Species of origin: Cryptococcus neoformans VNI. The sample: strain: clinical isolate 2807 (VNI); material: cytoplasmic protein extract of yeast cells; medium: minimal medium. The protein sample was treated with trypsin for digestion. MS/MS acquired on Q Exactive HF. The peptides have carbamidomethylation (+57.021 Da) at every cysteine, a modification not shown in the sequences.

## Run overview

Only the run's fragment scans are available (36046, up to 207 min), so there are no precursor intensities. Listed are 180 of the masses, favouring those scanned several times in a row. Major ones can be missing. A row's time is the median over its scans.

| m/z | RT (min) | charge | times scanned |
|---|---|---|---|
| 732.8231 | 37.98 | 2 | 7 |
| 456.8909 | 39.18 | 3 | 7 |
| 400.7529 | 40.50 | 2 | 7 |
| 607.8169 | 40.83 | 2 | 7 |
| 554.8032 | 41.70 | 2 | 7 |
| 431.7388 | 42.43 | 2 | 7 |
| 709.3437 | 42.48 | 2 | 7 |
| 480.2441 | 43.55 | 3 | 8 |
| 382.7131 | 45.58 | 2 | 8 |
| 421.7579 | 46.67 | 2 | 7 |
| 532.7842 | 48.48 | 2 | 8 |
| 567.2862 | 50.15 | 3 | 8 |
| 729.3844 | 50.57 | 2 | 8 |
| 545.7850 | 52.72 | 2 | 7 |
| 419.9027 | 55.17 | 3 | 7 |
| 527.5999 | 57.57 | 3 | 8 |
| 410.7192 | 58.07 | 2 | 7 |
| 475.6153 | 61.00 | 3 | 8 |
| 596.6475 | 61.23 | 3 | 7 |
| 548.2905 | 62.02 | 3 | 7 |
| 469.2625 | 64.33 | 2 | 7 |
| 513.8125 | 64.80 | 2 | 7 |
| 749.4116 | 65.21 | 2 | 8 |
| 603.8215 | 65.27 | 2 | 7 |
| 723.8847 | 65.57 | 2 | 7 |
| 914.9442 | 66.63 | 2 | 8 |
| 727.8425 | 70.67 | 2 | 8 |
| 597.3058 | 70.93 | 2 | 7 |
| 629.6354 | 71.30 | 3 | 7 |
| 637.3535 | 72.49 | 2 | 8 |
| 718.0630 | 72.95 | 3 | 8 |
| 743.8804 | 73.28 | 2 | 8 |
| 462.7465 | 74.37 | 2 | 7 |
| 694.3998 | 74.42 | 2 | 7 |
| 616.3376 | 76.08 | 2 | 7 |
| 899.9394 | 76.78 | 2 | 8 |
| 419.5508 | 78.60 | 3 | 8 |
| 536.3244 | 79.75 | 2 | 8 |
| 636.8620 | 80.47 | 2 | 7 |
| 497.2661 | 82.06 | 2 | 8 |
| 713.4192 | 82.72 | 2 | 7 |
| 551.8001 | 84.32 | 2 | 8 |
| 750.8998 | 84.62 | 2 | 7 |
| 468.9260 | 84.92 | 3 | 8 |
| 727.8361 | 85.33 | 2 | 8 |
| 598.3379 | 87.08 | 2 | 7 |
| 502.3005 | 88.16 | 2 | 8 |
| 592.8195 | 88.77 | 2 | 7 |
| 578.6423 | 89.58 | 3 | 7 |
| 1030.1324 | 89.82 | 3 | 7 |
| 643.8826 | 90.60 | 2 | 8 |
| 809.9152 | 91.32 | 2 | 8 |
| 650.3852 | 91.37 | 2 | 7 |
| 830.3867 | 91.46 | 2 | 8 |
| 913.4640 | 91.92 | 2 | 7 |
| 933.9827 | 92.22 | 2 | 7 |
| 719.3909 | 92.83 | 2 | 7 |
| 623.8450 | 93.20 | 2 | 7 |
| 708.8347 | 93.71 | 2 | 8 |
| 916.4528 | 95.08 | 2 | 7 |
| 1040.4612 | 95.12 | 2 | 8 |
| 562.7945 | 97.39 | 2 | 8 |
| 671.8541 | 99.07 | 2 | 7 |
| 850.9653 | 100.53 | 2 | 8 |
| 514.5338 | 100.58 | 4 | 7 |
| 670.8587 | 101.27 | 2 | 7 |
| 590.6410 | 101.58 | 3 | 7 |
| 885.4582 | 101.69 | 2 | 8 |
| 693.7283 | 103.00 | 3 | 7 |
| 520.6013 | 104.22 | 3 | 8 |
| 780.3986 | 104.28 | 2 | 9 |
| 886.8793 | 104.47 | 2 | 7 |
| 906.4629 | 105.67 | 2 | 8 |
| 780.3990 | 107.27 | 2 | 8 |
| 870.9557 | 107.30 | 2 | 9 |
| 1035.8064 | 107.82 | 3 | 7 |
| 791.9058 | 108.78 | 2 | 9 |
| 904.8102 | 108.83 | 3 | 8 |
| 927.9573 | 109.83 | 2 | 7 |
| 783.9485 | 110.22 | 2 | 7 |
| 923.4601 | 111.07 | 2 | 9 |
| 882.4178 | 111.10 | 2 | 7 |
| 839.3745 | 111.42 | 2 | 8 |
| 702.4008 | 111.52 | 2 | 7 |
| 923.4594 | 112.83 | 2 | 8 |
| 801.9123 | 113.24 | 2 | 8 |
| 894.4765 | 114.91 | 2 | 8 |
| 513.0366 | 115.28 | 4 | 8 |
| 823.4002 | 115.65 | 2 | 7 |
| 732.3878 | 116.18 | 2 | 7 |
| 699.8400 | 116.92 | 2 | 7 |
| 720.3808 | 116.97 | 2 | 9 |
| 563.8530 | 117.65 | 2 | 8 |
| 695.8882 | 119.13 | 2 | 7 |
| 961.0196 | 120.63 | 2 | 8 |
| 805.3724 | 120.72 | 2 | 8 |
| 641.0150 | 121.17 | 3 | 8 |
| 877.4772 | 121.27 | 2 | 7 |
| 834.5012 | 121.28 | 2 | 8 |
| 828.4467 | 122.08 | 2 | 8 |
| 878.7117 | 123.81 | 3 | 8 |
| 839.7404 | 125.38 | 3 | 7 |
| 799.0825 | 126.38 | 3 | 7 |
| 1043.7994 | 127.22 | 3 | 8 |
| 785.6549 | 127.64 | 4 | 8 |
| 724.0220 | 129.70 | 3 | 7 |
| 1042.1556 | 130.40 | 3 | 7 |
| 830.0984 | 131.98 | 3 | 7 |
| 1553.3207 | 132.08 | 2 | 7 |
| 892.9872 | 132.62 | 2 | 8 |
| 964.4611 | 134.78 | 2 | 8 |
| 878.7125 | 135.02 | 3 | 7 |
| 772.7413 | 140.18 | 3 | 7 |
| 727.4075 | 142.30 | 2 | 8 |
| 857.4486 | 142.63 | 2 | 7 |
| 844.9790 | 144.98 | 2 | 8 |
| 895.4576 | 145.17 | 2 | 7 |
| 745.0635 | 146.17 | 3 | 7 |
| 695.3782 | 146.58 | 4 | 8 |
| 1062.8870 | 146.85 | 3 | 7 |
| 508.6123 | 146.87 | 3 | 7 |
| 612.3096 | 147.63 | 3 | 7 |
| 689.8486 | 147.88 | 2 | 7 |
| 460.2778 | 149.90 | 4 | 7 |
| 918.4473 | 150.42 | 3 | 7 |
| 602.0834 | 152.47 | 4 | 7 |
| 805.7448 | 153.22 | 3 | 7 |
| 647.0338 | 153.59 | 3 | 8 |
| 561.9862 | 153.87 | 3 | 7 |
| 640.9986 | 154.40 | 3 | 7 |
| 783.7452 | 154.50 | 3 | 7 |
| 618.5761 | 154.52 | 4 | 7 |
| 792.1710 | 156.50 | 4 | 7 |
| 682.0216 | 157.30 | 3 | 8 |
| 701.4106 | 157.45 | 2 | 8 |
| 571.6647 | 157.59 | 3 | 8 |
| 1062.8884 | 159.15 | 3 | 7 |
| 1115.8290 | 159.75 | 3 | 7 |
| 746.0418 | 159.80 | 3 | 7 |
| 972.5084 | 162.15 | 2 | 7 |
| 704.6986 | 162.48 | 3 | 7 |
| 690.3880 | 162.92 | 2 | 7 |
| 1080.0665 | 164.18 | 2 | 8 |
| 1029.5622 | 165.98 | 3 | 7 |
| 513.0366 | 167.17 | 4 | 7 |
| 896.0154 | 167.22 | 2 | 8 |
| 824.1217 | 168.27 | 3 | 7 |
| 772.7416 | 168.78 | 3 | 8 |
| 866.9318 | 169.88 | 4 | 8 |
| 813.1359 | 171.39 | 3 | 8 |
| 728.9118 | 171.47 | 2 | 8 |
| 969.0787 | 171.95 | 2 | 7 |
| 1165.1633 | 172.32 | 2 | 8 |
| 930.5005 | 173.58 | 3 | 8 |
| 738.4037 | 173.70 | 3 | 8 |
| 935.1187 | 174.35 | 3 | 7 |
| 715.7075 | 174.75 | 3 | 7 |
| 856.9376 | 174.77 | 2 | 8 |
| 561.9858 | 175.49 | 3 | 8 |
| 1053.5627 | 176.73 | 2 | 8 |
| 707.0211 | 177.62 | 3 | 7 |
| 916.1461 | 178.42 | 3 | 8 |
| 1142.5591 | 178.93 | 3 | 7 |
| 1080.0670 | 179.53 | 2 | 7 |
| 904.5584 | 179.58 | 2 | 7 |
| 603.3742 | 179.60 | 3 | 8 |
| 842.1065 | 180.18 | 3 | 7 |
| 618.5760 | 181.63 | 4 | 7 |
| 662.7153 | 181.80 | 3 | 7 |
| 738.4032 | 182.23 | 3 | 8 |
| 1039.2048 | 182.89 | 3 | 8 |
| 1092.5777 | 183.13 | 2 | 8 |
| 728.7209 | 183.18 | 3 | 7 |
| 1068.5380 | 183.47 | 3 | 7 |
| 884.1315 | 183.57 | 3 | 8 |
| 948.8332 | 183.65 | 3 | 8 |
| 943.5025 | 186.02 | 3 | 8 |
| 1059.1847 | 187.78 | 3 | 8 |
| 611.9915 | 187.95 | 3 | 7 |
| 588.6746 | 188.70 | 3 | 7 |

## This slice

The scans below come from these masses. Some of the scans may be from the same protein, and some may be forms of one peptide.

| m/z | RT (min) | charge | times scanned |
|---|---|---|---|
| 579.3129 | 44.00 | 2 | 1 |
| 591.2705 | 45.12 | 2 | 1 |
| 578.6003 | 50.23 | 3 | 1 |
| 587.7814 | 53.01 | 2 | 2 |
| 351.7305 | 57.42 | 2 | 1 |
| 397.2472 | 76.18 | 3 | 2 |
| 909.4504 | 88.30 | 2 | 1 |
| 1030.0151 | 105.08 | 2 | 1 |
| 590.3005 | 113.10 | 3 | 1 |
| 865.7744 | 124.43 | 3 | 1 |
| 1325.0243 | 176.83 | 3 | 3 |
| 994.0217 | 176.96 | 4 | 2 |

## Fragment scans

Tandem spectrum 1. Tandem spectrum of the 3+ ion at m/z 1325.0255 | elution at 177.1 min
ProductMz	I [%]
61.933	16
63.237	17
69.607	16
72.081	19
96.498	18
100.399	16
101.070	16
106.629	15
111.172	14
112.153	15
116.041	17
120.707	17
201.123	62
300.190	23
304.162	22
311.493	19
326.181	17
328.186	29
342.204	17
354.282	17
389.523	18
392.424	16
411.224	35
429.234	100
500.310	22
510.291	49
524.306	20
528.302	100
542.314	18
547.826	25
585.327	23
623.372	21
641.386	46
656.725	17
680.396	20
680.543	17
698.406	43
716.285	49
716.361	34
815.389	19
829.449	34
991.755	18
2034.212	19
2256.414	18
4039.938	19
Hits:
#1 SLVEVLGMLPLGGTDTPTSNSVHTLNLAGLAVPIADDER (confidence 0.60)
From: Coatomer subunit gamma (CNAG_01274, J9VKU6), if the peptide is right
Peak identities:
- 304.162: y2
- 815.389: y7
- 201.123: b2
- 300.190: b3
- 429.234: b4
- 528.302: b5
- 641.386: b6
- 698.406: b7
- 829.449: b8
- 411.224: b4-H2O
- 510.291: b5-H2O
- 623.372: b6-H2O
- 680.396: b7-H2O
- 500.310: a5
- 328.186: internal-VEV
- 342.204: internal-LVE
- 72.081: imm V

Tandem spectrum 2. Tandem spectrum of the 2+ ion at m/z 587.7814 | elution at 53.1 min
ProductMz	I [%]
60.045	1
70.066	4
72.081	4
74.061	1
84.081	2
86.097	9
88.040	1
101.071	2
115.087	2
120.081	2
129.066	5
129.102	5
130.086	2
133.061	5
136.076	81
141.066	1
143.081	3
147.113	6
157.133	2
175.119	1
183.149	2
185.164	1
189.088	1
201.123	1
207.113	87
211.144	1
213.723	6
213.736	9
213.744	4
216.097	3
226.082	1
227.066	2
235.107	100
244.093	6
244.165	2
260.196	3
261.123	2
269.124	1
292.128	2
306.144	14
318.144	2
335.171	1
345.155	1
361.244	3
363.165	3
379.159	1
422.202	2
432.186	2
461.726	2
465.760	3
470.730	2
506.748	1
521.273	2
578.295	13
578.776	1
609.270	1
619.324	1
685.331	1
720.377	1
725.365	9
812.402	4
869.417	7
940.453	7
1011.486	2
Hits:
#1 YAAGSFGCTLK (confidence 0.99)
From: Coatomer subunit gamma (CNAG_01274, J9VKU6)
Peak identities:
- 147.113: y1
- 260.196: y2
- 361.244: y3
- 521.273: y4
- 578.295: y5
- 725.365: y6
- 812.402: y7
- 869.417: y8
- 940.453: y9
- 470.730: y9²⁺
- 1011.486: y10
- 235.107: b2
- 306.144: b3
- 363.165: b4
- 129.102: y1-H2O
- 130.086: y1-NH3
- 461.726: y9-H2O²⁺
- 345.155: b4-H2O
- 432.186: b5-H2O
- 207.113: a2
- 335.171: a4
- 578.776: precursor-H2O²⁺
- 101.071: internal-AG-CO
- 115.087: internal-AA-CO
- 129.066: internal-AG
- 143.081: internal-AA
- 216.097: internal-AGS
- 292.128: internal-GSF
- 60.045: imm S
- 74.061: imm T
- 84.081: imm K-NH3
- 86.097: imm L/I
- 120.081: imm F
- 136.076: imm Y

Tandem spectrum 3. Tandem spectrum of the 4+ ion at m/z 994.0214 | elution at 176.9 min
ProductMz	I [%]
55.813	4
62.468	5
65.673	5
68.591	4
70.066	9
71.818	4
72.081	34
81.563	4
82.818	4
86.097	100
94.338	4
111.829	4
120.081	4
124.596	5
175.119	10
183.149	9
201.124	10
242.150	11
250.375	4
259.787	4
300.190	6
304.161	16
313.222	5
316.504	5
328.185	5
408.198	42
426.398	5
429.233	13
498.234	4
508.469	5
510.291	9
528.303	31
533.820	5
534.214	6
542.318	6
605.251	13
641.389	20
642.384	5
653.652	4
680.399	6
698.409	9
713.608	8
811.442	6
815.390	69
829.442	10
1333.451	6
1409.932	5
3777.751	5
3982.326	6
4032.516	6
Hits:
#1 SLVEVLGMLPLGGTDTPTSNSVHTLNLAGLAVPIADDER (confidence 0.90)
From: Coatomer subunit gamma (CNAG_01274, J9VKU6)
Peak identities:
- 175.119: y1
- 304.161: y2
- 534.214: y4
- 605.251: y5
- 815.390: y7
- 408.198: y7²⁺
- 201.124: b2
- 300.190: b3
- 429.233: b4
- 528.303: b5
- 641.389: b6
- 698.409: b7
- 829.442: b8
- 510.291: b5-H2O
- 680.399: b7-H2O
- 811.442: b8-H2O
- 242.150: internal-LAG
- 328.185: internal-VEV
- 70.066: imm P
- 72.081: imm V
- 86.097: imm L/I

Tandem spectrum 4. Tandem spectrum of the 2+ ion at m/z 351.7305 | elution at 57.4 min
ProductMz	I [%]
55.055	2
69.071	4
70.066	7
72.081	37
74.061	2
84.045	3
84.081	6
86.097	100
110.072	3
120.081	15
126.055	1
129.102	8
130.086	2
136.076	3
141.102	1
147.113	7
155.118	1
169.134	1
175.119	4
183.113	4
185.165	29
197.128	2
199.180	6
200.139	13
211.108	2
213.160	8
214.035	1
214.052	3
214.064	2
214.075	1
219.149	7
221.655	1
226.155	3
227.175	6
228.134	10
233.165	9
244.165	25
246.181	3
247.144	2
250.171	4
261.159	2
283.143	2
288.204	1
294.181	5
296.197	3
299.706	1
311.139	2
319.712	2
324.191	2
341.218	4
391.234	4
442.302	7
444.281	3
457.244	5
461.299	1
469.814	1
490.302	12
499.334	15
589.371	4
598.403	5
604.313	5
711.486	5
Hits: no confident match

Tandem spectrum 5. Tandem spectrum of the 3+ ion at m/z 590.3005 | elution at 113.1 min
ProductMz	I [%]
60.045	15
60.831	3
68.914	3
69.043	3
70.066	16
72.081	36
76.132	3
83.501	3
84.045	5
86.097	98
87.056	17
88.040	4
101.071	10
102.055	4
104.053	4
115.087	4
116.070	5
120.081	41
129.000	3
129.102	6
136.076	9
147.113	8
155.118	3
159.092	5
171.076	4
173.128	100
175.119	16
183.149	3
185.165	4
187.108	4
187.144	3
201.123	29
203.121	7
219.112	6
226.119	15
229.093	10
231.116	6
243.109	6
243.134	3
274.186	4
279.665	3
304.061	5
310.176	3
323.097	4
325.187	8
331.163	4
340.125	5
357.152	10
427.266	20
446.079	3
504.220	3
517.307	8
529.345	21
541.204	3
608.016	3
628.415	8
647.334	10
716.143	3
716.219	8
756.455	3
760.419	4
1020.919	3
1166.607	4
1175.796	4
Hits: none found

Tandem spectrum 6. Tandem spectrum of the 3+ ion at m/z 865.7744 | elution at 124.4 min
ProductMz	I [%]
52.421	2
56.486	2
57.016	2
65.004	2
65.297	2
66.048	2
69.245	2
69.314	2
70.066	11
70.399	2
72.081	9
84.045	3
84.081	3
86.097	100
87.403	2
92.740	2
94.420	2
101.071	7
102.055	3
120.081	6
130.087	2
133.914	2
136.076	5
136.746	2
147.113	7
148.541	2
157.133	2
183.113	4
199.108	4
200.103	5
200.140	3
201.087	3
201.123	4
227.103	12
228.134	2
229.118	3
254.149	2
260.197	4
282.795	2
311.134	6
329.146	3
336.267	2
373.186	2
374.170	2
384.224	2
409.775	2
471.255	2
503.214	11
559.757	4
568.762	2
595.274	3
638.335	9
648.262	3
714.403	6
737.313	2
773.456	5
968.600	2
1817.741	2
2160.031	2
Hits:
#1 EAQSSYAAQLSAIPEFEPYGPVLK (confidence 0.90)
From: Coatomer subunit gamma (CNAG_01274, J9VKU6)
Peak identities:
- 147.113: y1
- 260.197: y2
- 773.456: y7
- 638.335: y11²⁺
- 201.087: b2
- 329.146: b3
- 503.214: b5
- 737.313: b7
- 130.087: y1-NH3
- 311.134: b3-H2O
- 648.262: b6-H2O
- 102.055: a1
- 183.113: internal-LS-H2O
- 199.108: internal-PE-CO
- 200.103: internal-AQ
- 201.123: internal-LS
- 227.103: internal-PE
- 254.149: internal-GPV
- 374.170: internal-PEF
- 384.224: internal-AAQL
- 70.066: imm P
- 72.081: imm V
- 84.045: imm E-H2O
- 84.081: imm K-NH3
- 86.097: imm L/I
- 101.071: imm Q
- 120.081: imm F
- 136.076: imm Y

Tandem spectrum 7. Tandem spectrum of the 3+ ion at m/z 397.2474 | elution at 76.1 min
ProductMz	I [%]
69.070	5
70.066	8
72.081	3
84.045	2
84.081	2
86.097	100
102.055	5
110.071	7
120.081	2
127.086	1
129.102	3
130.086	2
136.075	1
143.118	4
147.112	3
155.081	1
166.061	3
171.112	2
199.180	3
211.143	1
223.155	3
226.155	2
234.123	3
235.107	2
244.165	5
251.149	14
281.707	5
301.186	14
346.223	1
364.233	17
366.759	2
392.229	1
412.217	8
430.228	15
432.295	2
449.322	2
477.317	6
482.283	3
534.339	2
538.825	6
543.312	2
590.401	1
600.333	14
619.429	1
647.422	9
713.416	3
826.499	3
Hits:
#1 ILHLLGIEGPK (confidence 0.99)
From: Coatomer subunit gamma (CNAG_01274, J9VKU6)
Peak identities:
- 147.112: y1
- 244.165: y2
- 301.186: y3
- 430.228: y4
- 543.312: y5
- 600.333: y6
- 713.416: y7
- 826.499: y8
- 482.283: y9²⁺
- 538.825: y10²⁺
- 364.233: b3
- 477.317: b4
- 590.401: b5
- 647.422: b6
- 129.102: y1-H2O
- 130.086: y1-NH3
- 226.155: y2-H2O
- 412.217: y4-H2O
- 346.223: b3-H2O
- 199.180: a2
- 449.322: a4
- 619.429: a6
- 127.086: internal-GP-CO
- 143.118: internal-LG-CO
- 155.081: internal-GP
- 171.112: internal-LG
- 223.155: internal-LH-CO
- 251.149: internal-LH
- 70.066: imm P
- 84.045: imm E-H2O
- 84.081: imm K-NH3
- 86.097: imm L/I
- 102.055: imm E
- 110.071: imm H

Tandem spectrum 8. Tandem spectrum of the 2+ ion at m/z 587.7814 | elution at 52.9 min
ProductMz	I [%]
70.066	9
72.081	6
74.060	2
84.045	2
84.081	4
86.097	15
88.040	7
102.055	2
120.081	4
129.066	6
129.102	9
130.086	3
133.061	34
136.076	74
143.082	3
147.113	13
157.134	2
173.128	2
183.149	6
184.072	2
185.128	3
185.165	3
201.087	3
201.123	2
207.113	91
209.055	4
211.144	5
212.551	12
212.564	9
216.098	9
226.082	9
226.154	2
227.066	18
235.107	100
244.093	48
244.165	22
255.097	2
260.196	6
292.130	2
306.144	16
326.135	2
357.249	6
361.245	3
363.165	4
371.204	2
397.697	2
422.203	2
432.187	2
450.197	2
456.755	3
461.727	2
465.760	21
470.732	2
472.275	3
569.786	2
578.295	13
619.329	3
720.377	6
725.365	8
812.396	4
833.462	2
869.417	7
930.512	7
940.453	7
The same precursor as scan 2 and at about the same time. Recurring here: scan 2's y2, y3, y5, y6, y7, y8, y9 and y9²⁺.
Hits:
#1 YAAGSFGCTLK (confidence 0.99)
From: Coatomer subunit gamma (CNAG_01274, J9VKU6)
Peak identities:
- 147.113: y1
- 260.196: y2
- 361.245: y3
- 578.295: y5
- 725.365: y6
- 812.396: y7
- 869.417: y8
- 940.453: y9
- 470.732: y9²⁺
- 235.107: b2
- 306.144: b3
- 363.165: b4
- 450.197: b5
- 129.102: y1-H2O
- 130.086: y1-NH3
- 397.697: y7-H2O²⁺
- 461.727: y9-H2O²⁺
- 432.187: b5-H2O
- 207.113: a2
- 422.203: a5
- 129.066: internal-AG
- 143.082: internal-AA
- 216.098: internal-AGS
- 292.130: internal-GSF
- 74.060: imm T
- 84.081: imm K-NH3
- 86.097: imm L/I
- 120.081: imm F
- 136.076: imm Y
Apparently also in the isolation window: DQPLTTEELK (2+), giving b2 244.093, y5 619.329, y6 720.377, y7 833.462, y8 930.512

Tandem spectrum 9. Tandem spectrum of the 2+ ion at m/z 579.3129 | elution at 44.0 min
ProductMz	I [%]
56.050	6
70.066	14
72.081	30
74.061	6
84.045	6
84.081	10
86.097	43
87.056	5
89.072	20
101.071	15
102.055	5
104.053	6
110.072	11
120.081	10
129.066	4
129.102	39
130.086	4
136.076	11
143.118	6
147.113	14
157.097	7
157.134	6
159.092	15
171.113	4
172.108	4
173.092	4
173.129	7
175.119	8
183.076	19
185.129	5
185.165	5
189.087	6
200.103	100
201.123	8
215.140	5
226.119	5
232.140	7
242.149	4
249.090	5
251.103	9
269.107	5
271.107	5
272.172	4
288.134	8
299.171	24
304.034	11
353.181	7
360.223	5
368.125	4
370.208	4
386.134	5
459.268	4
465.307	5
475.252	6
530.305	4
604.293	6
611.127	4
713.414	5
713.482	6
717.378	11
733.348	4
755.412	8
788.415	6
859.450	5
Hits:
#1 AQVAALEDNVK (confidence 0.99)
From: 3-isopropylmalate dehydratase (CNAG_00237, J9VG96)
Peak identities:
- 147.113: y1
- 360.223: y3
- 475.252: y4
- 604.293: y5
- 717.378: y6
- 788.415: y7
- 859.450: y8
- 200.103: b2
- 299.171: b3
- 370.208: b4
- 129.102: y1-H2O
- 130.086: y1-NH3
- 183.076: b2-NH3
- 353.181: b4-NH3
- 172.108: a2
- 143.118: internal-VA-CO
- 157.134: internal-AL-CO
- 171.113: internal-VA
- 185.129: internal-AL
- 242.149: internal-VAA
- 72.081: imm V
- 84.045: imm E-H2O
- 84.081: imm K-NH3
- 86.097: imm L/I
- 87.056: imm N
- 101.071: imm Q
- 102.055: imm E

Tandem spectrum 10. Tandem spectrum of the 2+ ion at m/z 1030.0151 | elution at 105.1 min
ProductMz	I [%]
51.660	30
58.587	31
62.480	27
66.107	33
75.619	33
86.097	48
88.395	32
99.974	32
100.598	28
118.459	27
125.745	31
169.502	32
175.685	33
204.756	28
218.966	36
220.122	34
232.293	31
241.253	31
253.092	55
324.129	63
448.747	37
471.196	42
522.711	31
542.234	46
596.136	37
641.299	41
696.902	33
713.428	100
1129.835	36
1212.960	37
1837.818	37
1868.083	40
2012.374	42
Hits:
#1 DHAFAVYPSVEDALVAAQR (confidence 0.90)
From: SAP domain-containing protein (CNAG_03494, J9VVS5)
Peak identities:
- 253.092: b2
- 324.129: b3
- 471.196: b4
- 542.234: b5
- 641.299: b6
- 86.097: imm L/I

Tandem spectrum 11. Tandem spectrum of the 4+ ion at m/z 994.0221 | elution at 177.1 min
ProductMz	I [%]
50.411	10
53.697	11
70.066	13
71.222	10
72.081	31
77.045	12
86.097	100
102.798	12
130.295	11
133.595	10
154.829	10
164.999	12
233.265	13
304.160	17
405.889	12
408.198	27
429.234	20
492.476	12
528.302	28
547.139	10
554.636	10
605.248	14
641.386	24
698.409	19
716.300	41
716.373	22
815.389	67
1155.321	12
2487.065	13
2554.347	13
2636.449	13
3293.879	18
Same precursor as scan 3 and at about the same time. Shared peaks include scan 3's b4, b5, b6, b7, y2, y5, y7 and y7²⁺.
Hits:
#1 SLVEVLGMLPLGGTDTPTSNSVHTLNLAGLAVPIADDER (confidence 0.60)
From: Coatomer subunit gamma (CNAG_01274, J9VKU6), if the peptide is right
Peak identities:
- 304.160: y2
- 605.248: y5
- 815.389: y7
- 408.198: y7²⁺
- 429.234: b4
- 528.302: b5
- 641.386: b6
- 698.409: b7
- 70.066: imm P
- 72.081: imm V
- 86.097: imm L/I

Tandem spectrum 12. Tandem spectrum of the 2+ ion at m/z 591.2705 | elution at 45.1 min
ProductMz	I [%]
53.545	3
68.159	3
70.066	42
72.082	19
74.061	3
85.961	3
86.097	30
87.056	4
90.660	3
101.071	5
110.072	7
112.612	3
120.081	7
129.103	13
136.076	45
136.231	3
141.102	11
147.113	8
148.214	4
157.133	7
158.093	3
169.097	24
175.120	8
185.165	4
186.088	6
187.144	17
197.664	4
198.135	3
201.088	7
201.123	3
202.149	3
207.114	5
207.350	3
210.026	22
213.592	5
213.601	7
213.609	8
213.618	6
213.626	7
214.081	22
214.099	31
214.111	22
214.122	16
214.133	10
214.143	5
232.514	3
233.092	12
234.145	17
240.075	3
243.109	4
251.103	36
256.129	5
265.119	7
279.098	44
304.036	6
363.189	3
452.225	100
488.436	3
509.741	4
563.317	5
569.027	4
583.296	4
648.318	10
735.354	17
Hits:
#1 YDPASGLDESK (confidence 0.99)
From: Cytoplasmic protein (CNAG_07838, J9VZV2)
Peak identities:
- 147.113: y1
- 234.145: y2
- 363.189: y3
- 648.318: y6
- 735.354: y7
- 452.225: y9²⁺
- 509.741: y10²⁺
- 279.098: b2
- 129.103: y1-H2O
- 251.103: a2
- 141.102: internal-PA-CO
- 169.097: internal-PA
- 256.129: internal-PAS
- 70.066: imm P
- 86.097: imm L/I
- 136.076: imm Y

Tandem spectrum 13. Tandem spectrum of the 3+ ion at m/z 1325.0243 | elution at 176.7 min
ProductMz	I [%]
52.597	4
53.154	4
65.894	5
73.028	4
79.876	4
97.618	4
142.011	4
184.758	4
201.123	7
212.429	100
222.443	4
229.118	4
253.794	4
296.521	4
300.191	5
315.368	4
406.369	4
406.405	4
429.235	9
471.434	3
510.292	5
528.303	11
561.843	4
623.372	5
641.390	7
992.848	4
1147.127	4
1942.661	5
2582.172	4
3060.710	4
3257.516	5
The same neutral mass as scan 3, in a different charge state and at about the same time. Recurring here: scan 3's b2, b3, b4, b5 and b6.
Hits:
#1 SLVEVLGMLPLGGTDTPTSNSVHTLNLAGLAVPIADDER (confidence 0.60)
From: Coatomer subunit gamma (CNAG_01274, J9VKU6), if the peptide is right
Peak identities:
- 201.123: b2
- 300.191: b3
- 429.235: b4
- 528.303: b5
- 641.390: b6
- 510.292: b5-H2O
- 623.372: b6-H2O

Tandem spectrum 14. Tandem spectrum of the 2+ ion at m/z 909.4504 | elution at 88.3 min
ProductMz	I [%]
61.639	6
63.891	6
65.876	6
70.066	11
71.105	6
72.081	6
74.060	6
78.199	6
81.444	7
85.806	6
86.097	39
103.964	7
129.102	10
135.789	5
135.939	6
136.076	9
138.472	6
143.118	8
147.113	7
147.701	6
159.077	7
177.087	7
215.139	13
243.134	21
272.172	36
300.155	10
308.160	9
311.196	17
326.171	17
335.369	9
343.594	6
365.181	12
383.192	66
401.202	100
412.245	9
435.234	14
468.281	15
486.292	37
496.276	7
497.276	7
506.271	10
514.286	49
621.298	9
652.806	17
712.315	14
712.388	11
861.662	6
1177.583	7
Hits:
#1 EITGLPTNEELDAYPR (confidence 0.99)
From: Cytoplasmic protein (CNAG_07838, J9VZV2)
Peak identities:
- 272.172: y2
- 435.234: y3
- 506.271: y4
- 621.298: y5
- 652.806: y11²⁺
- 243.134: b2
- 401.202: b4
- 514.286: b5
- 712.388: b7
- 326.171: b3-H2O
- 383.192: b4-H2O
- 496.276: b5-H2O
- 215.139: a2
- 486.292: a5
- 159.077: internal-TG
- 300.155: internal-LDA
- 70.066: imm P
- 74.060: imm T
- 86.097: imm L/I
- 136.076: imm Y

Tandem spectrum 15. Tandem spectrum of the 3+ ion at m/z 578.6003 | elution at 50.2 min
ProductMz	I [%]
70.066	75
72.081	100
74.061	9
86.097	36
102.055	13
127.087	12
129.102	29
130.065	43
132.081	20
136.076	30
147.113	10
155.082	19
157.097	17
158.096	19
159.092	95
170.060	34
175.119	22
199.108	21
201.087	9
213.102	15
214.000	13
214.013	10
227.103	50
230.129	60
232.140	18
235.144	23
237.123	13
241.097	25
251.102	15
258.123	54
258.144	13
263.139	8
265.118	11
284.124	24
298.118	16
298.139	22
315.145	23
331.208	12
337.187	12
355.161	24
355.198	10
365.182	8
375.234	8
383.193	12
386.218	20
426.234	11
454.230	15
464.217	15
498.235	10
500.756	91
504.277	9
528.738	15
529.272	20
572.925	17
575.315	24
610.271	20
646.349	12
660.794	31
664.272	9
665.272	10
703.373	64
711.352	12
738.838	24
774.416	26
Hits:
#1 WAGVTYESEGGHEVGR (confidence 0.99)
From: Cytoplasmic protein (CNAG_07838, J9VZV2)
Peak identities:
- 175.119: y1
- 232.140: y2
- 331.208: y3
- 711.352: y7
- 464.217: y9²⁺
- 528.738: y10²⁺
- 610.271: y11²⁺
- 660.794: y12²⁺
- 738.838: y14²⁺
- 258.123: b2
- 315.145: b3
- 230.129: a2
- 572.925: precursor-NH3³⁺
- 258.144: internal-GVT
- 72.081: imm V
- 74.061: imm T
- 102.055: imm E
- 136.076: imm Y
- 159.092: imm W

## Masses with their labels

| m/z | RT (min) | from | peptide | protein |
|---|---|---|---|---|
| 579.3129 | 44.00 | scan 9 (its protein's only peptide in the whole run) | AQVAALEDNVK | 3-isopropylmalate dehydratase (J9VG96) (rests on one peptide) |
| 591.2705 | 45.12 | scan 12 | YDPASGLDESK | Cytoplasmic protein (J9VZV2) |
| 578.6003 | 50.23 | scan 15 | WAGVTYESEGGHEVGR | Cytoplasmic protein (J9VZV2) |
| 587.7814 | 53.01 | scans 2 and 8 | YAAGSFGCTLK | Coatomer subunit gamma (J9VKU6) |
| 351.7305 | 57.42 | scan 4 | unknown | - |
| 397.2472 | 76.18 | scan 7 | ILHLLGIEGPK | Coatomer subunit gamma (J9VKU6) |
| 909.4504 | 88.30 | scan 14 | EITGLPTNEELDAYPR | Cytoplasmic protein (J9VZV2) |
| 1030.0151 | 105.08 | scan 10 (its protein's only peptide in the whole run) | DHAFAVYPSVEDALVAAQR | SAP domain-containing protein (J9VVS5) (rests on one peptide) |
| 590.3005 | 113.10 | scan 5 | unknown | - |
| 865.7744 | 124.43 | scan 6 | EAQSSYAAQLSAIPEFEPYGPVLK | Coatomer subunit gamma (J9VKU6) |
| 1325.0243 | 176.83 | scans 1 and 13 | SLVEVLGMLPLGGTDTPTSNSVHTLNLAGLAVPIADDER (uncertain) | Coatomer subunit gamma (J9VKU6), if the peptide is right |
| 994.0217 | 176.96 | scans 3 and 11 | SLVEVLGMLPLGGTDTPTSNSVHTLNLAGLAVPIADDER | Coatomer subunit gamma (J9VKU6) |

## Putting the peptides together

- Scans 2, 3, 6, 7 and 8: 4 peptides of Coatomer subunit gamma (CNAG_01274, J9VKU6). These scans cover residues 480-490, 648-671, 761-771 and 844-882 of its 921 residues. Scans 1, 11 and 13 may belong here too.
- Scans 12, 14 and 15: 3 peptides of Cytoplasmic protein (CNAG_07838, J9VZV2). These scans cover residues 23-38, 220-230 and 369-384 of its 443 residues.